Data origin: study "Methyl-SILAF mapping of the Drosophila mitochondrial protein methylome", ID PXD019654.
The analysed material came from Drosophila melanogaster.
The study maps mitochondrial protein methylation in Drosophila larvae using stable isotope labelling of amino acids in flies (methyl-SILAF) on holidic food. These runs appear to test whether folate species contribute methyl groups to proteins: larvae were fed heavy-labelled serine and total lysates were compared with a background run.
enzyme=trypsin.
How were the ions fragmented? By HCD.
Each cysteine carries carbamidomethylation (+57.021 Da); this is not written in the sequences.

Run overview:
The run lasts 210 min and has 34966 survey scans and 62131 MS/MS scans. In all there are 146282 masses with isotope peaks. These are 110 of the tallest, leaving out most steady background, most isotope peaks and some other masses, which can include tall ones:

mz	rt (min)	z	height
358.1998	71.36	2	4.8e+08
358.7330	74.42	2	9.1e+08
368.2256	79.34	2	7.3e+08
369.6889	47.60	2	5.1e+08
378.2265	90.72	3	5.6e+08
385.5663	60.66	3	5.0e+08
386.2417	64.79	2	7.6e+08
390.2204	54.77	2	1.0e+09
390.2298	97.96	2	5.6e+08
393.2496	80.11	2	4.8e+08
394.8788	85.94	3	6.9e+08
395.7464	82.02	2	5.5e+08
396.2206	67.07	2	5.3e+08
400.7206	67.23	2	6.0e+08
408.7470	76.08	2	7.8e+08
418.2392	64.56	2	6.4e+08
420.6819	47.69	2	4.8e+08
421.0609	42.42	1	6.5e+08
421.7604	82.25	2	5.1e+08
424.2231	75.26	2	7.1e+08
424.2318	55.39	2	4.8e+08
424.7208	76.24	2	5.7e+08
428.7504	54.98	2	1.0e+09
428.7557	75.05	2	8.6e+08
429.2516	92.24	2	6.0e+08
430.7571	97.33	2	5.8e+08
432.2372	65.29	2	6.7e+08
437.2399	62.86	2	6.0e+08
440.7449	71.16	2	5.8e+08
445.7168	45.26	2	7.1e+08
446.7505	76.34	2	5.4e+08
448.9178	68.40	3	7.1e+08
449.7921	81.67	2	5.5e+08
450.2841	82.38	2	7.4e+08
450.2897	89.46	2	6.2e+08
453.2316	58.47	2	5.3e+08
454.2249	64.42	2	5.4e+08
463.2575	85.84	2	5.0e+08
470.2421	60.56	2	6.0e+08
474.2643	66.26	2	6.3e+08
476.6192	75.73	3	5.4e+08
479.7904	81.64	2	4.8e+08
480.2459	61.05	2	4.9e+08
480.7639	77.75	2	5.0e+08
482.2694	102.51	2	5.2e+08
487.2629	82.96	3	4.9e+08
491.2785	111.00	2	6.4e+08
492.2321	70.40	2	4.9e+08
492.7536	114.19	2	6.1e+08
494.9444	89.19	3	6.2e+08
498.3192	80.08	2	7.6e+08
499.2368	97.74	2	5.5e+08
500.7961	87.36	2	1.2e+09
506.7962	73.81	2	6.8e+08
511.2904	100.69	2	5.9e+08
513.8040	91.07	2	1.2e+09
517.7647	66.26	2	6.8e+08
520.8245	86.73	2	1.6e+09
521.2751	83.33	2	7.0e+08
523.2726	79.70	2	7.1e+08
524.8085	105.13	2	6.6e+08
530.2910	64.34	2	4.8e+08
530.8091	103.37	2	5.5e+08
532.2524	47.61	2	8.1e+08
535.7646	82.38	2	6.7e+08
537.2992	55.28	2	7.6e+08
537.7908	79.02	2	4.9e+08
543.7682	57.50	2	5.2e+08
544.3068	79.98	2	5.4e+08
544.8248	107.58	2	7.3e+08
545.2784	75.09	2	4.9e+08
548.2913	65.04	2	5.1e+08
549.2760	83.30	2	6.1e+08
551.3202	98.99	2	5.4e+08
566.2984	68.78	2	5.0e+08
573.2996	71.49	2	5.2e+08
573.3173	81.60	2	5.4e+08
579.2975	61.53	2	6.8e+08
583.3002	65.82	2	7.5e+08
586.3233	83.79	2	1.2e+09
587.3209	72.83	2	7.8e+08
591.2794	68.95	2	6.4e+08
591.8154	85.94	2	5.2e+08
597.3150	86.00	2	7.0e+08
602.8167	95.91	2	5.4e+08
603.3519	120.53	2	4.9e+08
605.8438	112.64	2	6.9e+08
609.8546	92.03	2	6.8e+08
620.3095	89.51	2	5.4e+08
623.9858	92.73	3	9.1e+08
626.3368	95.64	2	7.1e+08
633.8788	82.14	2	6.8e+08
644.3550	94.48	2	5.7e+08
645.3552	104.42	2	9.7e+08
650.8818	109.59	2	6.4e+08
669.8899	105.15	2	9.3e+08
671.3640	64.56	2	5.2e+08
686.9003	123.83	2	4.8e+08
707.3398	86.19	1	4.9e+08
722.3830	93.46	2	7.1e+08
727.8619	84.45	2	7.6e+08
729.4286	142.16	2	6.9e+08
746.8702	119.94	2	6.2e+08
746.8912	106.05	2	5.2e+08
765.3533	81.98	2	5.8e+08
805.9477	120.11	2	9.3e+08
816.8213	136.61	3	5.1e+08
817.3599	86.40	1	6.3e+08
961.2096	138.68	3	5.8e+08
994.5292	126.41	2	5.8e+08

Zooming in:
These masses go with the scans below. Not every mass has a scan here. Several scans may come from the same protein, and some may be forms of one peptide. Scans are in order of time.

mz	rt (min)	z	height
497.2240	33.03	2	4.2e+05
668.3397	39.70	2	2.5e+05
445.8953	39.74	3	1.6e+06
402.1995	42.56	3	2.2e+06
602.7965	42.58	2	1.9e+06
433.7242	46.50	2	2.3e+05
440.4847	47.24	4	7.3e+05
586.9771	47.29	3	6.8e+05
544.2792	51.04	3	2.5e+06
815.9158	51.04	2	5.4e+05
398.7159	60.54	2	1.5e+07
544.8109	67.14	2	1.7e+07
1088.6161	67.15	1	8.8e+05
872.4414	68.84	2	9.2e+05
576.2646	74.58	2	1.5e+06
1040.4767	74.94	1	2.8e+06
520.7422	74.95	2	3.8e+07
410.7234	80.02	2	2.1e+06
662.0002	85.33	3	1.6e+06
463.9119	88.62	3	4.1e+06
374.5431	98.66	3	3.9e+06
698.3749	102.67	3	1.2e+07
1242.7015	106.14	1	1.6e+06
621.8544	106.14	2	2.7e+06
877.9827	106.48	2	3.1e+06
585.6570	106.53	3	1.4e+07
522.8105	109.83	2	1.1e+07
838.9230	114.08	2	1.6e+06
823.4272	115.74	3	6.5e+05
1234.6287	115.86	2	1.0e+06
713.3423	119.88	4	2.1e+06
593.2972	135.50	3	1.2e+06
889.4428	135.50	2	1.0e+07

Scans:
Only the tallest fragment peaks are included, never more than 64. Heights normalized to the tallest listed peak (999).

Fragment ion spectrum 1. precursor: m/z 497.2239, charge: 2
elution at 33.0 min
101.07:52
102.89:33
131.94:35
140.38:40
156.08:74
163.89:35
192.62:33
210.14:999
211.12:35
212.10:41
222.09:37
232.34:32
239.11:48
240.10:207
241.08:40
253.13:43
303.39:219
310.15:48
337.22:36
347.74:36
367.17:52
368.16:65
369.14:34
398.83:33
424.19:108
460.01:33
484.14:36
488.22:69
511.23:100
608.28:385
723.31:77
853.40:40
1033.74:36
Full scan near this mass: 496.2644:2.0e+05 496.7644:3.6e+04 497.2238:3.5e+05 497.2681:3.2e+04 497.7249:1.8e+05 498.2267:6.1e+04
Candidate: QQEPSGGGPH
Assignment confidence: 0.99
Fragment annotation: 101.07 a1, 156.08 y1, 212.10 internal GGP, 239.11 b2-H2O, 240.10 b2-NH3, 253.13 y2, 310.15 y3, 367.17 y4, 368.16 b3-H2O, 369.14 b3-NH3, 424.19 y5, 488.22 p-H2O++, 511.23 y6, 608.28 y7, 723.31 b8-H2O

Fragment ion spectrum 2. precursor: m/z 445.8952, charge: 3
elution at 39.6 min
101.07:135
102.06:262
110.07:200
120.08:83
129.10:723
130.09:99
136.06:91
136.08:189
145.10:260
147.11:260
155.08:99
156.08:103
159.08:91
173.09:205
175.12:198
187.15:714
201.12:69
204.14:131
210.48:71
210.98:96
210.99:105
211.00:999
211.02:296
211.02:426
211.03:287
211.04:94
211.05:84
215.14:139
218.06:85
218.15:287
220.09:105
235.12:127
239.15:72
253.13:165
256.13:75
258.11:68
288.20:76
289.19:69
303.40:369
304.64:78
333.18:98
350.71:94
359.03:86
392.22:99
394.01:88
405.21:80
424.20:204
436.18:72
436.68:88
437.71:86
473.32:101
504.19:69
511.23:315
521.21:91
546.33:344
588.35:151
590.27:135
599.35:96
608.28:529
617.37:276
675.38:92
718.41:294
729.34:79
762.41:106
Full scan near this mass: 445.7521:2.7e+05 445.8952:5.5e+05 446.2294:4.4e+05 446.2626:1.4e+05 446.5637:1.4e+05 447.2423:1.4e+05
Relative to scan 1, the neutral mass is about 342.23 Da heavier. The peaks in common include that scan's y1, y2, y5, y6 and y7.
Candidate: TLKQQEPSGGGPH
Assignment confidence: 0.99
Fragment annotation: 101.07 immonium Q, 102.06 immonium E, 110.07 immonium H, 156.08 y1, 187.15 a2, 215.14 b2, 235.12 y2-H2O, 253.13 y2, 304.64 y7++, 424.20 y5, 511.23 y6, 590.27 y7-H2O, 599.35 b5, 608.28 y7

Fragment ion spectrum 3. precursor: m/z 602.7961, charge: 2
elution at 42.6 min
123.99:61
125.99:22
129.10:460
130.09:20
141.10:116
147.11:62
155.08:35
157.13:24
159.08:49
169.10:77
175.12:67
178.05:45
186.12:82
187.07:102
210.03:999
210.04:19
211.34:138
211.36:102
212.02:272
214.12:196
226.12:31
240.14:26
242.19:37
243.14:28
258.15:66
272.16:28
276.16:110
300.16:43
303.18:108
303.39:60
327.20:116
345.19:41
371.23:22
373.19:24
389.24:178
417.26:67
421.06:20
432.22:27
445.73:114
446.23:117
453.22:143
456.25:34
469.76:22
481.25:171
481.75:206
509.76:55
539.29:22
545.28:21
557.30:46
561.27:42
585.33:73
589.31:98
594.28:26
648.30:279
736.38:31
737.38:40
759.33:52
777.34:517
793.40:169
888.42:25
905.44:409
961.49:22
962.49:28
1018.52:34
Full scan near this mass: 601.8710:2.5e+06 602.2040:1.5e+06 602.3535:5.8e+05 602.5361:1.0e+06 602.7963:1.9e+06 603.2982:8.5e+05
Candidate: DAIKESEEQR
Assignment confidence: 0.99
Fragment annotation: 159.08 a2, 175.12 y1, 187.07 b2, 272.16 a3, 300.16 b3, 303.18 y2, 371.23 internal IKE, 432.22 y3, 453.22 y7++, 509.76 y8++, 539.29 b5-H2O, 545.28 y9++, 557.30 b5, 561.27 y4, 594.28 p-NH3++, 648.30 y5, 759.33 y6-H2O, 777.34 y6, 888.42 y7-NH3, 905.44 y7, 1018.52 y8

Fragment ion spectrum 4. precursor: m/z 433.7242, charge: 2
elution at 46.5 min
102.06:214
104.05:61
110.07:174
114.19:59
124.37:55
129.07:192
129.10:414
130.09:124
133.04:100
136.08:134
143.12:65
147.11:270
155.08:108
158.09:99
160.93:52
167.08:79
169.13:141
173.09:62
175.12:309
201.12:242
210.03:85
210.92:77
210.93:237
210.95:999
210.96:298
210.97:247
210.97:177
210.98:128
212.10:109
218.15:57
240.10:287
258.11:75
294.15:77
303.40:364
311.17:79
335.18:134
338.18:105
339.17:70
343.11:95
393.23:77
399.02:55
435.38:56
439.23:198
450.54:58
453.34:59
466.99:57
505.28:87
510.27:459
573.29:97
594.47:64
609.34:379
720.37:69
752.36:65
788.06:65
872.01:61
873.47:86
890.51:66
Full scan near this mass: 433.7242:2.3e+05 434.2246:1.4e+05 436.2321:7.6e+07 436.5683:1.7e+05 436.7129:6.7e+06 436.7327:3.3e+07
Candidate: EQVATYR
Assignment confidence: 0.90
Fragment annotation: 102.06 a1, 136.08 immonium Y, 158.09 y1-NH3, 175.12 y1, 240.10 b2-H2O, 258.11 b2, 338.18 y2, 339.17 b3-H2O, 439.23 y3, 510.27 y4, 609.34 y5, 720.37 y6-NH3

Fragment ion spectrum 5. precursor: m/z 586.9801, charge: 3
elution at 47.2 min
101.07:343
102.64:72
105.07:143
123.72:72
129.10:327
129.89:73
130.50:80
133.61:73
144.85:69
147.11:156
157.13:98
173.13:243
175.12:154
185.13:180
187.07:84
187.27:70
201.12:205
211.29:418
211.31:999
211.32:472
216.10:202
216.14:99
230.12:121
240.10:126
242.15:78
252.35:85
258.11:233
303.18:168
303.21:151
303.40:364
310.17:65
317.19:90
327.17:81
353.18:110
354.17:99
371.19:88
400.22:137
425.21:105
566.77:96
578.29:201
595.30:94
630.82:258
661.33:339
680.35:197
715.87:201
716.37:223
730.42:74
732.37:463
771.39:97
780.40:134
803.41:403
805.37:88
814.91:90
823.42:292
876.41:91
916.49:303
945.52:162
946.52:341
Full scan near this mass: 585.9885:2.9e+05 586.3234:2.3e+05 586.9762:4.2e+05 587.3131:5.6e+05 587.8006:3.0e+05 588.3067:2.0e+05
Candidate: LSQAVAQTEQERDRK
Assignment confidence: 0.98
Fragment annotation: 101.07 immonium Q, 129.10 y1-H2O, 147.11 y1, 173.13 a2, 201.12 b2, 303.21 y2, 400.22 b4, 595.30 y9++, 630.82 y10++, 680.35 y11++, 715.87 y12++, 716.37 y12++ isotope, 771.39 y13-NH3++, 814.91 y14-NH3++, 823.42 y14++

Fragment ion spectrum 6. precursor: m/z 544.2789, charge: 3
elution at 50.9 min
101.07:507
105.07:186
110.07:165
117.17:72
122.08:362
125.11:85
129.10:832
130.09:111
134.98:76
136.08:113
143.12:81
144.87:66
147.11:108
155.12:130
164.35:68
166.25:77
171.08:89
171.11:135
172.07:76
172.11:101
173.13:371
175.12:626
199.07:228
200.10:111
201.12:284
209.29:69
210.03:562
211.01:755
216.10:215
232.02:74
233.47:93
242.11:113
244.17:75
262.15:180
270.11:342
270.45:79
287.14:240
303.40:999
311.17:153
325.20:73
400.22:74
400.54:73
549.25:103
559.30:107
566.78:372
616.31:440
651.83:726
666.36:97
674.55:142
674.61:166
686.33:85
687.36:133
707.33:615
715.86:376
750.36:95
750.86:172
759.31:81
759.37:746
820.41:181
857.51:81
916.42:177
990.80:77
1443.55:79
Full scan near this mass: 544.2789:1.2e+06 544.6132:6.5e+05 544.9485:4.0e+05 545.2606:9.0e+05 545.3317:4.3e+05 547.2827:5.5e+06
Relative to scan 5, the neutral mass is about 128.10 Da lighter. The peaks in common include that scan's b2 and b4. Shifted by that mass, divided by the ion's charge: scan 5's y10++ to 566.78 (y9++ here), y11++ to 616.31 (y10++ here), y12++ to 651.83 (y11++ here), y14++ to 759.37 (y13++ here).
Candidate: LSQAVAQTEQERDR
Assignment confidence: 0.90
Fragment annotation: 101.07 immonium Q, 173.13 a2, 175.12 y1, 201.12 b2, 287.14 internal SQA, 311.17 b3-H2O, 400.22 b4, 566.78 y9++, 616.31 y10++, 651.83 y11++, 686.33 y5-NH3, 715.86 y12++, 750.36 y13-H2O++, 750.86 y13-NH3++, 759.37 y13++, 916.42 y7-NH3

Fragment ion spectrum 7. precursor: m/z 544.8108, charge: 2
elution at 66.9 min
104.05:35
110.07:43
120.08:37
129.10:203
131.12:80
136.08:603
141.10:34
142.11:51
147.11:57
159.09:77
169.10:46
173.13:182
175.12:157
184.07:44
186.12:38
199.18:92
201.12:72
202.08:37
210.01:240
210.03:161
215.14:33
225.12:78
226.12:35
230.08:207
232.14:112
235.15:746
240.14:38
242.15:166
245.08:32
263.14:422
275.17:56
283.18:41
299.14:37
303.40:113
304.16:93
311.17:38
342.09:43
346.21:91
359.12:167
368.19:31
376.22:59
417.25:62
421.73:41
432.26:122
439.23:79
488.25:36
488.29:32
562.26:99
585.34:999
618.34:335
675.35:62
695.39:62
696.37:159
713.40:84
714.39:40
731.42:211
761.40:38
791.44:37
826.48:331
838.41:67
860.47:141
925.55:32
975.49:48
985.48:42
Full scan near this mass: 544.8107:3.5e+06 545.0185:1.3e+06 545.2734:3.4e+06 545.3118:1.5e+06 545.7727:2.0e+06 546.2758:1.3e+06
Candidate: YVLQPAAAGAK
Assignment confidence: 0.99
Fragment annotation: 129.10 y1-H2O, 136.08 immonium Y, 141.10 internal PA-CO, 147.11 y1, 169.10 internal PA, 201.12 y2-NH3, 226.12 internal QP, 235.15 a2, 240.14 internal PAA, 242.15 internal LQ, 263.14 b2, 275.17 y3, 311.17 internal PAAA, 346.21 y4, 368.19 internal QPAA, 376.22 b3, 417.25 y5, 439.23 internal PAAAGA, 488.29 y6, 585.34 y7, 696.37 y8-NH3, 713.40 y8, 826.48 y9, 925.55 y10

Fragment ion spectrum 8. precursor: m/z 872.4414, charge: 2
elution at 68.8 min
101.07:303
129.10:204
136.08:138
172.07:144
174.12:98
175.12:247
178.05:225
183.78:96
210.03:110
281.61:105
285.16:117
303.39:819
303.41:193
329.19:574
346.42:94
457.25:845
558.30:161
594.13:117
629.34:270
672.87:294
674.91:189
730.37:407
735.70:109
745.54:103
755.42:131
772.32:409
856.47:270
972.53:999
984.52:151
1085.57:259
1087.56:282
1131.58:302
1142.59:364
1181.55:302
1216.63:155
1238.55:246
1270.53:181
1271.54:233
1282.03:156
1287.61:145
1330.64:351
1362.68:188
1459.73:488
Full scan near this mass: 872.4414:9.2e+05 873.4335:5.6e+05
Candidate: VGQPGYGTQTGQIGAPGR
Assignment confidence: 0.90
Fragment annotation: 101.07 immonium Q, 129.10 a2, 136.08 immonium Y, 175.12 y1, 285.16 b3, 329.19 y3, 457.25 y5, 730.37 y15++, 755.42 y8, 856.47 y9, 984.52 y10, 1085.57 y11, 1142.59 y12, 1362.68 y14, 1459.73 y15

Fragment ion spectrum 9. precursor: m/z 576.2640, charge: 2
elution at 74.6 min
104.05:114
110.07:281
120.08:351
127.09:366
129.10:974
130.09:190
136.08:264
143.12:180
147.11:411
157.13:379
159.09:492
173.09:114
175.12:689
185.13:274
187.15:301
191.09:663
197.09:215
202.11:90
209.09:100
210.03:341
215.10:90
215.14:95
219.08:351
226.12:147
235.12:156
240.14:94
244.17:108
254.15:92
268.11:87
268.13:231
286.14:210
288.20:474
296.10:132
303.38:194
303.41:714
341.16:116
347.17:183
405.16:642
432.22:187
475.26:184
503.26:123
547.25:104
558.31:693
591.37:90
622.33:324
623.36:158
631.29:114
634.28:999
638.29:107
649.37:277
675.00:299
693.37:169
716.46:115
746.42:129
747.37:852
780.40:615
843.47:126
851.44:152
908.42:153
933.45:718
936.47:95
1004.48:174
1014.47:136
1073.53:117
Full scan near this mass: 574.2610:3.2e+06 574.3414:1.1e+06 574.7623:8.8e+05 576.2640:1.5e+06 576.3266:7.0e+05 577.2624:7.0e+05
Candidate: M[Oxidation]AWLSDQER
Assignment confidence: 0.99
Fragment annotation: 104.05 immonium M, 159.09 immonium W, 175.12 y1, 191.09 a2, 219.08 b2, 341.16 b3-CH4SO, 405.16 b3, 432.22 y3, 547.25 y4, 634.28 y5, 747.37 y6, 933.45 y7, 1004.48 y8

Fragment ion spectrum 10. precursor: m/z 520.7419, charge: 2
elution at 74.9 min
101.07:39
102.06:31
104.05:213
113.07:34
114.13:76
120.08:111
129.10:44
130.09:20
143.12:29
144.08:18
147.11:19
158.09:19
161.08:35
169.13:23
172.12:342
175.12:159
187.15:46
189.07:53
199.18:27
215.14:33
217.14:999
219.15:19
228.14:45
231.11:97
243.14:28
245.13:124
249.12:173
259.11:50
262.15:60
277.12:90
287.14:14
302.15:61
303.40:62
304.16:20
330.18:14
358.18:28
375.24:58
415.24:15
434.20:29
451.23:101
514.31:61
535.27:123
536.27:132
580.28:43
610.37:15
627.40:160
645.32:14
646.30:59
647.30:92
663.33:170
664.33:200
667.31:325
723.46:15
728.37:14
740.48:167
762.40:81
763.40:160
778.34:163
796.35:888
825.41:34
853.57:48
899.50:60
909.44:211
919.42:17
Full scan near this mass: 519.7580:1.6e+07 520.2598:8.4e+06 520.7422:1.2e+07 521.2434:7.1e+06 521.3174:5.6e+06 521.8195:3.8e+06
Candidate: MIESEFER
Assignment confidence: 0.99
Fragment annotation: 102.06 immonium E, 104.05 immonium M, 120.08 immonium F, 158.09 y1-NH3, 175.12 y1, 215.14 internal IE-CO, 217.14 a2, 243.14 internal IE, 245.13 b2, 249.12 internal EF-CO, 259.11 internal EF-H2O, 277.12 internal EF, 287.14 y2-NH3, 304.16 y2, 434.20 y3-NH3, 451.23 y3, 580.28 y4, 667.31 y5, 778.34 y6-H2O, 796.35 y6, 909.44 y7
Probable second peptide in the scan: GMIILNRPK, charge 2, m/z 521.32; its peaks: 147.11 y1, 189.07 b2, 302.15 b3, 415.24 b4, 514.31 y4, 627.40 y5, 740.48 y6, 853.57 y7

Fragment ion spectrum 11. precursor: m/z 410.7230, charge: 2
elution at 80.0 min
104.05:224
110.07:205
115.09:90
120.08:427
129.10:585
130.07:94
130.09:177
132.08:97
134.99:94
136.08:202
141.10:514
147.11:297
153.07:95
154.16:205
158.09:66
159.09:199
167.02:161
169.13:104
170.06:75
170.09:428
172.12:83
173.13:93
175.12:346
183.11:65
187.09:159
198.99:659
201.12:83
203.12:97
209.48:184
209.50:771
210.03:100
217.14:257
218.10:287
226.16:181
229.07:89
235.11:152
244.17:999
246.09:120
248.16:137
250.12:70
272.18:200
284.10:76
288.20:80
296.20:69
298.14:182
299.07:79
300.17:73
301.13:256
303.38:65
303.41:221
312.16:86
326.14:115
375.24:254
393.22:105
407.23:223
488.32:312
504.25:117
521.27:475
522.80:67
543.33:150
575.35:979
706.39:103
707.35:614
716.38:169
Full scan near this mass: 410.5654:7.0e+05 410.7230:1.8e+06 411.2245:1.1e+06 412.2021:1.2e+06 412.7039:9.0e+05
Candidate: NMSISLR
Assignment confidence: 0.99
Fragment annotation: 104.05 immonium M, 158.09 y1-NH3, 175.12 y1, 218.10 a2, 229.07 b2-NH3, 246.09 b2, 288.20 y2, 375.24 y3, 488.32 y4, 575.35 y5, 706.39 y6

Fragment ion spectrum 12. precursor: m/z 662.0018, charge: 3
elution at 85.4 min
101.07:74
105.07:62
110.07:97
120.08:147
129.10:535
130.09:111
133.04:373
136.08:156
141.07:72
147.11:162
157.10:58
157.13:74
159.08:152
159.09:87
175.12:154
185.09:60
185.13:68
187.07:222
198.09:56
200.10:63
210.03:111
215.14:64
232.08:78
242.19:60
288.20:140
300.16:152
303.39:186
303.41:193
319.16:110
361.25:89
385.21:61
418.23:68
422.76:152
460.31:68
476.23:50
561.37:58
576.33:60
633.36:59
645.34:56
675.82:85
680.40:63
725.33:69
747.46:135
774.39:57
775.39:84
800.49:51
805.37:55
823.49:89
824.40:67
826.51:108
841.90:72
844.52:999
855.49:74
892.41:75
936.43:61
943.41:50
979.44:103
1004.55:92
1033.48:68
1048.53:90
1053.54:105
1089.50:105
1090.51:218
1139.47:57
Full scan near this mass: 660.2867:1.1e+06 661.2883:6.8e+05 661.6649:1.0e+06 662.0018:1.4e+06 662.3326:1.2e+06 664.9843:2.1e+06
Candidate: LKMQGSCSSCPSSIVTLK selected as M+1
Assignment confidence: 0.99
Fragment annotation: 101.07 immonium Q, 129.10 y1-H2O, 130.09 y1-NH3, 133.04 immonium C(cam), 147.11 y1, 242.19 b2, 361.25 y3, 385.21 internal PSSI, 422.76 y8++, 460.31 y4, 645.34 b6, 747.46 y7, 805.37 b7, 826.51 y8-H2O, 844.52 y8, 892.41 b8, 979.44 b9, 1004.55 y9, 1139.47 b10

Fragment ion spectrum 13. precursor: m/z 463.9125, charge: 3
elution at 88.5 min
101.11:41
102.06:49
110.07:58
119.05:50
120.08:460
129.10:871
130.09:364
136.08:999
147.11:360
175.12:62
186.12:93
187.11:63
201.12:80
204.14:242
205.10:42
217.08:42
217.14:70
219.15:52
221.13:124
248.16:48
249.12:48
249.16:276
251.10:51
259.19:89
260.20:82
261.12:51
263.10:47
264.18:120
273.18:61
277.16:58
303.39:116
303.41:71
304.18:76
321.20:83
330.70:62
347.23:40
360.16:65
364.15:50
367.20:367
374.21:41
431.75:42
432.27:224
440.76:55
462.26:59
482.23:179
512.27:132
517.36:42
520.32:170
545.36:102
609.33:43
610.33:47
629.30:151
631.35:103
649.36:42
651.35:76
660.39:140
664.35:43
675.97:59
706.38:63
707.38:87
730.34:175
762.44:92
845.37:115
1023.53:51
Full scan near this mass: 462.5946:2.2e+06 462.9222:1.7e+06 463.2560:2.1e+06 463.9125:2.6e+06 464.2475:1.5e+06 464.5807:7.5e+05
Candidate: RFKLDTFDYGK
Assignment confidence: 0.99
Fragment annotation: 101.11 immonium K, 120.08 immonium F, 129.10 y1-H2O, 130.09 y1-NH3, 136.08 immonium Y, 147.11 y1, 186.12 y2-H2O, 187.11 y2-NH3, 204.14 y2, 217.08 internal DT, 221.13 internal TF-CO, 249.12 internal TF, 263.10 internal FD, 264.18 b4-H2O++, 273.18 b4++, 304.18 b2, 330.70 b5++, 364.15 internal DTF, 367.20 y3, 432.27 b3, 482.23 y4, 512.27 b8++, 517.36 a4, 545.36 b4, 629.30 y5, 660.39 b5, 730.34 y6, 845.37 y7, 1023.53 b8

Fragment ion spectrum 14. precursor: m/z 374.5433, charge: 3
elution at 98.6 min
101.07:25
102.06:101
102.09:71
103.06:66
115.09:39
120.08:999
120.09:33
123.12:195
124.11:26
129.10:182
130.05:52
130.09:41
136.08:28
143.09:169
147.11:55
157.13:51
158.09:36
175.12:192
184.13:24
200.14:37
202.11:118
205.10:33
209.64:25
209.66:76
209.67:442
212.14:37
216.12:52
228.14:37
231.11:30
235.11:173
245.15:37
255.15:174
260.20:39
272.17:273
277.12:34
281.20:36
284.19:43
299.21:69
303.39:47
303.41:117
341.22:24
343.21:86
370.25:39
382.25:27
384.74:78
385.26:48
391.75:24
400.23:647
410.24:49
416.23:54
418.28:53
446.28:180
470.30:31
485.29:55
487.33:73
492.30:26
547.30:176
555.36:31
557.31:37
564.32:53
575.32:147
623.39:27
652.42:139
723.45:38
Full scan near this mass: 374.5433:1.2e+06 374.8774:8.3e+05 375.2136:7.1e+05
Candidate: KGLFEFGAPR
Assignment confidence: 0.99
Fragment annotation: 102.06 immonium E, 120.08 immonium F, 158.09 y1-NH3, 175.12 y1, 205.10 internal FG, 255.15 y2-NH3, 272.17 y2, 277.12 internal FE, 281.20 b3-H2O, 299.21 b3, 343.21 y3, 400.23 y4, 418.28 a4, 446.28 b4, 547.30 y5, 557.31 b5-H2O, 575.32 b5

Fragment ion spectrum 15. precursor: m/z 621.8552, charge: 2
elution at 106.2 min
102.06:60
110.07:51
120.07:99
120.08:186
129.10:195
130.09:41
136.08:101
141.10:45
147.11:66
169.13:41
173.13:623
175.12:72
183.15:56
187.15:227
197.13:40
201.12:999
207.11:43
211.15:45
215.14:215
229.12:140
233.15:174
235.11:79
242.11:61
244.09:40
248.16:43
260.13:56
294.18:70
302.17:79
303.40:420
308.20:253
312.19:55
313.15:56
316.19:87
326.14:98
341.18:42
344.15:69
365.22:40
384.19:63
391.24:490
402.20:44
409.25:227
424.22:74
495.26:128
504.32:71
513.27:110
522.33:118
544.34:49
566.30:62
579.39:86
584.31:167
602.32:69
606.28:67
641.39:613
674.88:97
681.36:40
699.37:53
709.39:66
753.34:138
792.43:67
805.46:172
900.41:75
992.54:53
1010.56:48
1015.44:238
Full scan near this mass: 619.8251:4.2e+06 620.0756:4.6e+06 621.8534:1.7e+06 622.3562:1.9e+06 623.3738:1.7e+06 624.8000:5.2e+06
Candidate: SITGTAAPPLTLT
Assignment confidence: 0.99
Fragment annotation: 102.06 y1-H2O, 120.07 y1, 173.13 a2, 183.15 internal PL-CO, 201.12 b2, 211.15 internal PL, 215.14 y2-H2O, 233.15 y2, 242.11 internal TGT-H2O, 260.13 internal TGT, 294.18 internal PLT-H2O, 302.17 b3, 308.20 internal PPL, 312.19 internal PLT, 316.19 y3-H2O, 341.18 b4-H2O, 409.25 internal PPLT, 513.27 b6-H2O, 522.33 internal PPLTL, 544.34 y5, 584.31 b7-H2O, 602.32 b7, 641.39 y6, 681.36 b8-H2O, 699.37 b8, 992.54 b11-H2O, 1010.56 b11

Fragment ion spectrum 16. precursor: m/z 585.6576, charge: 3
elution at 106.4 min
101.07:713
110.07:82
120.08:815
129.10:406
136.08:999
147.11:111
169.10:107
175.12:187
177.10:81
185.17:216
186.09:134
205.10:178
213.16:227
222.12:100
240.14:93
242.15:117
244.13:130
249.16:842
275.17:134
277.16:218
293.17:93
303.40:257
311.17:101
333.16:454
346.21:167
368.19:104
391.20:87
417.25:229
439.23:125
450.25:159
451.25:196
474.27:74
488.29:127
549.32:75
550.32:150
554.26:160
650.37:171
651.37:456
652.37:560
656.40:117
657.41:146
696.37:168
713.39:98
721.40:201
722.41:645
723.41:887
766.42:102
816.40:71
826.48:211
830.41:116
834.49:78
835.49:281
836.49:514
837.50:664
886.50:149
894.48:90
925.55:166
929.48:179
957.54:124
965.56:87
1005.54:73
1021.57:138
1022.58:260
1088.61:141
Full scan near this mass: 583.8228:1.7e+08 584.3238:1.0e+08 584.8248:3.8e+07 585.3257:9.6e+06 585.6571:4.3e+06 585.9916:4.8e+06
Relative to scan 7, this peptide measures about 666.34 Da heavier. Shared peaks include that scan's y1, y3, y4, y5, y6, y8, y9 and y10. Shifted by that mass: scan 7's b2 to 929.48 (b7 here).
Candidate: LYFDKYVLQPAAAGAK
Assignment confidence: 0.99
Fragment annotation: 101.07 immonium Q, 120.08 immonium F, 129.10 y1-H2O, 136.08 immonium Y, 147.11 y1, 240.14 internal PAA, 249.16 a2, 275.17 y3, 277.16 b2, 293.17 y7++, 311.17 internal PAAA, 346.21 y4, 368.19 internal QPAA, 391.20 internal FDK, 417.25 y5, 439.23 internal PAAAGA, 488.29 y6, 554.26 internal YFDK, 696.37 y8-NH3, 713.39 y8, 826.48 y9, 830.41 b6, 925.55 y10, 929.48 b7, 1088.61 y11

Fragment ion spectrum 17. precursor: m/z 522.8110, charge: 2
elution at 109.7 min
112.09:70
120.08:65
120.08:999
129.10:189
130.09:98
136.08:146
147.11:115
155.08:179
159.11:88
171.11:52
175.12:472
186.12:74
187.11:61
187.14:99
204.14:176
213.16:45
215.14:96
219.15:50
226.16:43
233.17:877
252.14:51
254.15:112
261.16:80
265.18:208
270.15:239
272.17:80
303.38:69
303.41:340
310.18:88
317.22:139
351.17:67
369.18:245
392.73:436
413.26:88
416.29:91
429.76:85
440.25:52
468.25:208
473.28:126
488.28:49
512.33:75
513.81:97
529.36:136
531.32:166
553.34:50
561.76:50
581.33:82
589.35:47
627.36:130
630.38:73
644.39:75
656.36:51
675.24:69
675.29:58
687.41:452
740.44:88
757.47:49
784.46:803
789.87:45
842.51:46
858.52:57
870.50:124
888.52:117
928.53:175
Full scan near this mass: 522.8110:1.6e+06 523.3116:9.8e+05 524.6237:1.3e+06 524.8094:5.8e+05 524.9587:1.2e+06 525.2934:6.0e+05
Candidate: FLPGVDVLGK
Assignment confidence: 0.99
Fragment annotation: 120.08 immonium F, 129.10 y1-H2O, 130.09 y1-NH3, 147.11 y1, 155.08 internal PG, 171.11 internal LG, 186.12 y2-H2O, 187.11 y2-NH3, 204.14 y2, 213.16 internal VL, 233.17 a2, 254.15 internal PGV, 261.16 b2, 317.22 y3, 369.18 internal PGVD, 392.73 y8++, 416.29 y4, 468.25 internal PGVDV, 513.81 p-H2O++, 531.32 y5, 581.33 internal PGVDVL, 630.38 y6, 687.41 y7, 784.46 y8

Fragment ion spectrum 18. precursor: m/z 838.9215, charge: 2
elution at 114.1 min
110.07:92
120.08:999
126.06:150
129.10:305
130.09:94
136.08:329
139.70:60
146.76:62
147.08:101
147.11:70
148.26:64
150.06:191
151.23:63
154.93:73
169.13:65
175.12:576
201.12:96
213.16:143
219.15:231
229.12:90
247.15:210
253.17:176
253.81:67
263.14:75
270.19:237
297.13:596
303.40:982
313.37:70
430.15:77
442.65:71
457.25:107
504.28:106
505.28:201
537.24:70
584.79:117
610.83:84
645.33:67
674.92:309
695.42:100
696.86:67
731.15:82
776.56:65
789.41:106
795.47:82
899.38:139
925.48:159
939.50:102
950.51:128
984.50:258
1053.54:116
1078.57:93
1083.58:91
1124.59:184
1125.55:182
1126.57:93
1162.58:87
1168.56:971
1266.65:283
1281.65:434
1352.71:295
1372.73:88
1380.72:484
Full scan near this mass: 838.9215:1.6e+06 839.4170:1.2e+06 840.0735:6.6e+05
Candidate: IRPTVQEDGGDIVFM
Assignment confidence: 0.99
Fragment annotation: 120.08 immonium F, 150.06 y1, 253.17 b2-NH3, 270.19 b2, 297.13 y2, 584.79 b11++, 695.42 b6, 939.50 b8, 1053.54 b10, 1168.56 b11, 1281.65 b12, 1380.72 b13

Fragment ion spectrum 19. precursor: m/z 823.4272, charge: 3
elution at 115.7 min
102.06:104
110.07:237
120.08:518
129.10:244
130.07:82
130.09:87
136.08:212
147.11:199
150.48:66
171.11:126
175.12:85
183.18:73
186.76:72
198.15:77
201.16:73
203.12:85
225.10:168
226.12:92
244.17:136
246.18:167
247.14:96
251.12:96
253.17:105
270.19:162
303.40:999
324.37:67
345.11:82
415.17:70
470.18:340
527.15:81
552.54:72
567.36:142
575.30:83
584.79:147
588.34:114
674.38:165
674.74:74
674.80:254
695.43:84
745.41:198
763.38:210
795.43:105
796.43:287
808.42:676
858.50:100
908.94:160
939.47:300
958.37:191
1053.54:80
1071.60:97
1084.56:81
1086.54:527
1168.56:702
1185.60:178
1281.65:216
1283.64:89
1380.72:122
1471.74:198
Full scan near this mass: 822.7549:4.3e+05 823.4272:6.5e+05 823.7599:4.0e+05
Candidate: IRPTVQEDGGDIVFMGYEGGVVK selected as M+2
Assignment confidence: 0.99
Fragment annotation: 102.06 immonium E, 120.08 immonium F, 129.10 y1-H2O, 130.09 y1-NH3, 136.08 immonium Y, 147.11 y1, 175.12 b3-H2O++, 246.18 y2, 247.14 internal VF, 253.17 b2-NH3, 270.19 b2, 345.11 internal DGGD, 567.36 b5, 584.79 b11++, 588.34 y6, 695.43 b6, 808.42 y8, 939.47 y9, 1053.54 b10, 1086.54 y10, 1168.56 b11, 1185.60 y11, 1281.65 b12, 1380.72 b13

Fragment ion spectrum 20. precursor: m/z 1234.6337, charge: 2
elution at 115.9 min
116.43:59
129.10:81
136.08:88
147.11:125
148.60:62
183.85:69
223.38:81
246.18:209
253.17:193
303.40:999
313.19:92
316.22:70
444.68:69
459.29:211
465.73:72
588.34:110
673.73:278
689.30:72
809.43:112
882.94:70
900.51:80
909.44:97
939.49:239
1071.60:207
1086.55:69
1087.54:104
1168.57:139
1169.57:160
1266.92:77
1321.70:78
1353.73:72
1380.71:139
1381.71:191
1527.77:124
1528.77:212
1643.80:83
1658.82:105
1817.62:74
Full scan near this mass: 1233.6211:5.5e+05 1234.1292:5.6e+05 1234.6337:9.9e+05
Candidate: IRPTVQEDGGDIVFMGYEGGVVK selected as M+2
Assignment confidence: 0.90
Fragment annotation: 129.10 y1-H2O, 136.08 immonium Y, 147.11 y1, 246.18 y2, 253.17 b2-NH3, 313.19 internal GGVV, 459.29 y5, 588.34 y6, 939.49 b8, 1086.55 y10, 1168.57 b11, 1169.57 b11 isotope, 1380.71 b13, 1381.71 b13 isotope, 1527.77 b14, 1528.77 b14 isotope, 1658.82 b15

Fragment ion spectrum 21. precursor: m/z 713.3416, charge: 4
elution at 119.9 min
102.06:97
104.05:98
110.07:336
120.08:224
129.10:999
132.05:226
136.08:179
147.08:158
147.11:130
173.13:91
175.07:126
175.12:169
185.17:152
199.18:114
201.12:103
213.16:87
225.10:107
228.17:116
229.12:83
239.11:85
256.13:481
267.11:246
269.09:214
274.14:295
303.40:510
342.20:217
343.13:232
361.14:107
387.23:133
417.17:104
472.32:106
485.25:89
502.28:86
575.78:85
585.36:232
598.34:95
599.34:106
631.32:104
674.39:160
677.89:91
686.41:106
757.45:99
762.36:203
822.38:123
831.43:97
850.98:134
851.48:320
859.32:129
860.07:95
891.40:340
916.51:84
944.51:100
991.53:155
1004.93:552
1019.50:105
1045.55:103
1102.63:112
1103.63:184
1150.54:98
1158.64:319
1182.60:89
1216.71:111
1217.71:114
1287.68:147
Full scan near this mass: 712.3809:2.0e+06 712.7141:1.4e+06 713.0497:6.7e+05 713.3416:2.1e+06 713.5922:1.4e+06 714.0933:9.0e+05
Candidate: SSVLLDVKPWDDETDMKEMENNVR
Assignment confidence: 0.90
Fragment annotation: 102.06 immonium E, 104.05 immonium M, 147.08 a2, 175.07 b2, 175.12 y1, 256.13 b3-H2O, 274.14 b3, 342.20 internal LLD, 387.23 b4, 485.25 y4-NH3, 502.28 y4, 575.78 y9++, 631.32 y5, 762.36 y6, 891.40 y7, 1004.93 y16++, 1019.50 y8, 1150.54 y9

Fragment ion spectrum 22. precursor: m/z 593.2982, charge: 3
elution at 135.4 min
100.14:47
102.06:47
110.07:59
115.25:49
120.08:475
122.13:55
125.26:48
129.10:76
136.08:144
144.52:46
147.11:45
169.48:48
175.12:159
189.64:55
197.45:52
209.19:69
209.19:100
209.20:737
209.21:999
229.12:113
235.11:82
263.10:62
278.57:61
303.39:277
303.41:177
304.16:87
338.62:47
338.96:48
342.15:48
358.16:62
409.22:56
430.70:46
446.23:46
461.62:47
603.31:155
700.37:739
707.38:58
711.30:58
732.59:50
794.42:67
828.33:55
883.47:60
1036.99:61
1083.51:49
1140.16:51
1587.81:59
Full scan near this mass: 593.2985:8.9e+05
Candidate: LDEMVEFTLPGLEER
Assignment confidence: 0.90
Fragment annotation: 102.06 immonium E, 120.08 immonium F, 175.12 y1, 229.12 b2, 304.16 y2, 358.16 b3, 603.31 y5, 700.37 y6

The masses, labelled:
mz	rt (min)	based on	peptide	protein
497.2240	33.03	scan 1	QQEPSGGGPH	CG32500
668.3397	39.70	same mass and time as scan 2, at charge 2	TLKQQEPSGGGPH	CG32500
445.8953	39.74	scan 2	TLKQQEPSGGGPH	CG32500
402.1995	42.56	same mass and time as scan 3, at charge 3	DAIKESEEQR	GH15104p1 (B7Z0C9)
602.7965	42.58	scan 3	DAIKESEEQR	GH15104p1 (B7Z0C9)
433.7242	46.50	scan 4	EQVATYR	prc
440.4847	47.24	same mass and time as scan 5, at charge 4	LSQAVAQTEQERDRK	GH15104p1 (B7Z0C9)
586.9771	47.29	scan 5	LSQAVAQTEQERDRK	GH15104p1 (B7Z0C9)
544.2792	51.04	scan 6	LSQAVAQTEQERDR	GH15104p1 (B7Z0C9)
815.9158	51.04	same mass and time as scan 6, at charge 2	LSQAVAQTEQERDR	GH15104p1 (B7Z0C9)
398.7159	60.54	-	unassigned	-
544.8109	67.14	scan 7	YVLQPAAAGAK	bor
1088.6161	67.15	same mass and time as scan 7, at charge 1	YVLQPAAAGAK	bor
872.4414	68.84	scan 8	VGQPGYGTQTGQIGAPGR	prc
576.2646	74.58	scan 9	M[Oxidation]AWLSDQER	bor
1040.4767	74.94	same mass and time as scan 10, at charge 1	MIESEFER	CG32500
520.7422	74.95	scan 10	MIESEFER	CG32500
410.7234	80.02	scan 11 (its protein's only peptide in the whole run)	NMSISLR	Abcd1 (rests on one peptide)
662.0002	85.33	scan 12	LKMQGSCSSCPSSIVTLK selected as M+1	CG32500
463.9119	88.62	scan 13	RFKLDTFDYGK	bor
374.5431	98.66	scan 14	KGLFEFGAPR	GH15104p1 (B7Z0C9)
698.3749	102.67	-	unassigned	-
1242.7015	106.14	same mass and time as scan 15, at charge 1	SITGTAAPPLTLT	bor
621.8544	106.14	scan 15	SITGTAAPPLTLT	bor
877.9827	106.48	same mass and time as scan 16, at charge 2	LYFDKYVLQPAAAGAK	bor
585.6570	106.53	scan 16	LYFDKYVLQPAAAGAK	bor
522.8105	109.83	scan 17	FLPGVDVLGK	CG32500
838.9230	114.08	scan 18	IRPTVQEDGGDIVFM	CG32500
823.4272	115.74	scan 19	IRPTVQEDGGDIVFMGYEGGVVK selected as M+2	CG32500
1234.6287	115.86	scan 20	IRPTVQEDGGDIVFMGYEGGVVK selected as M+2	CG32500
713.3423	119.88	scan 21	SSVLLDVKPWDDETDMKEMENNVR	eEF1beta
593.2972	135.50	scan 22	LDEMVEFTLPGLEER	bor
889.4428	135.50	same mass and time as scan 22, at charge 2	LDEMVEFTLPGLEER	bor

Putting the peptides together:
- Scans 1, 2, 10, 12, 17, 18, 19 and 20: 7 peptides of NFU1 iron-sulfur cluster scaffold homolog, mitochondrial (CG32500, Q8SY96). These scans cover residues 82-91, 190-230, 257-264 and 271-283 of its 283 residues.
- Scans 3, 5, 6 and 14: 4 peptides of GH15104p1 (Dmel\CG42307, B7Z0C9). These scans cover residues 54-77 and 84-93 of its 95 residues.
- Scans 4 and 8: 2 peptides of Pericardine (prc, Q9U617). These scans cover residues 1216-1233 and 1448-1454 of its 1729 residues.
- Scans 7, 9, 13, 15, 16 and 22: 6 peptides of ATPase family AAA domain-containing protein 3A homolog (bor, Q9VEX6). These scans cover residues 473-487, 493-519, 575-583 and 588-600 of its 604 residues.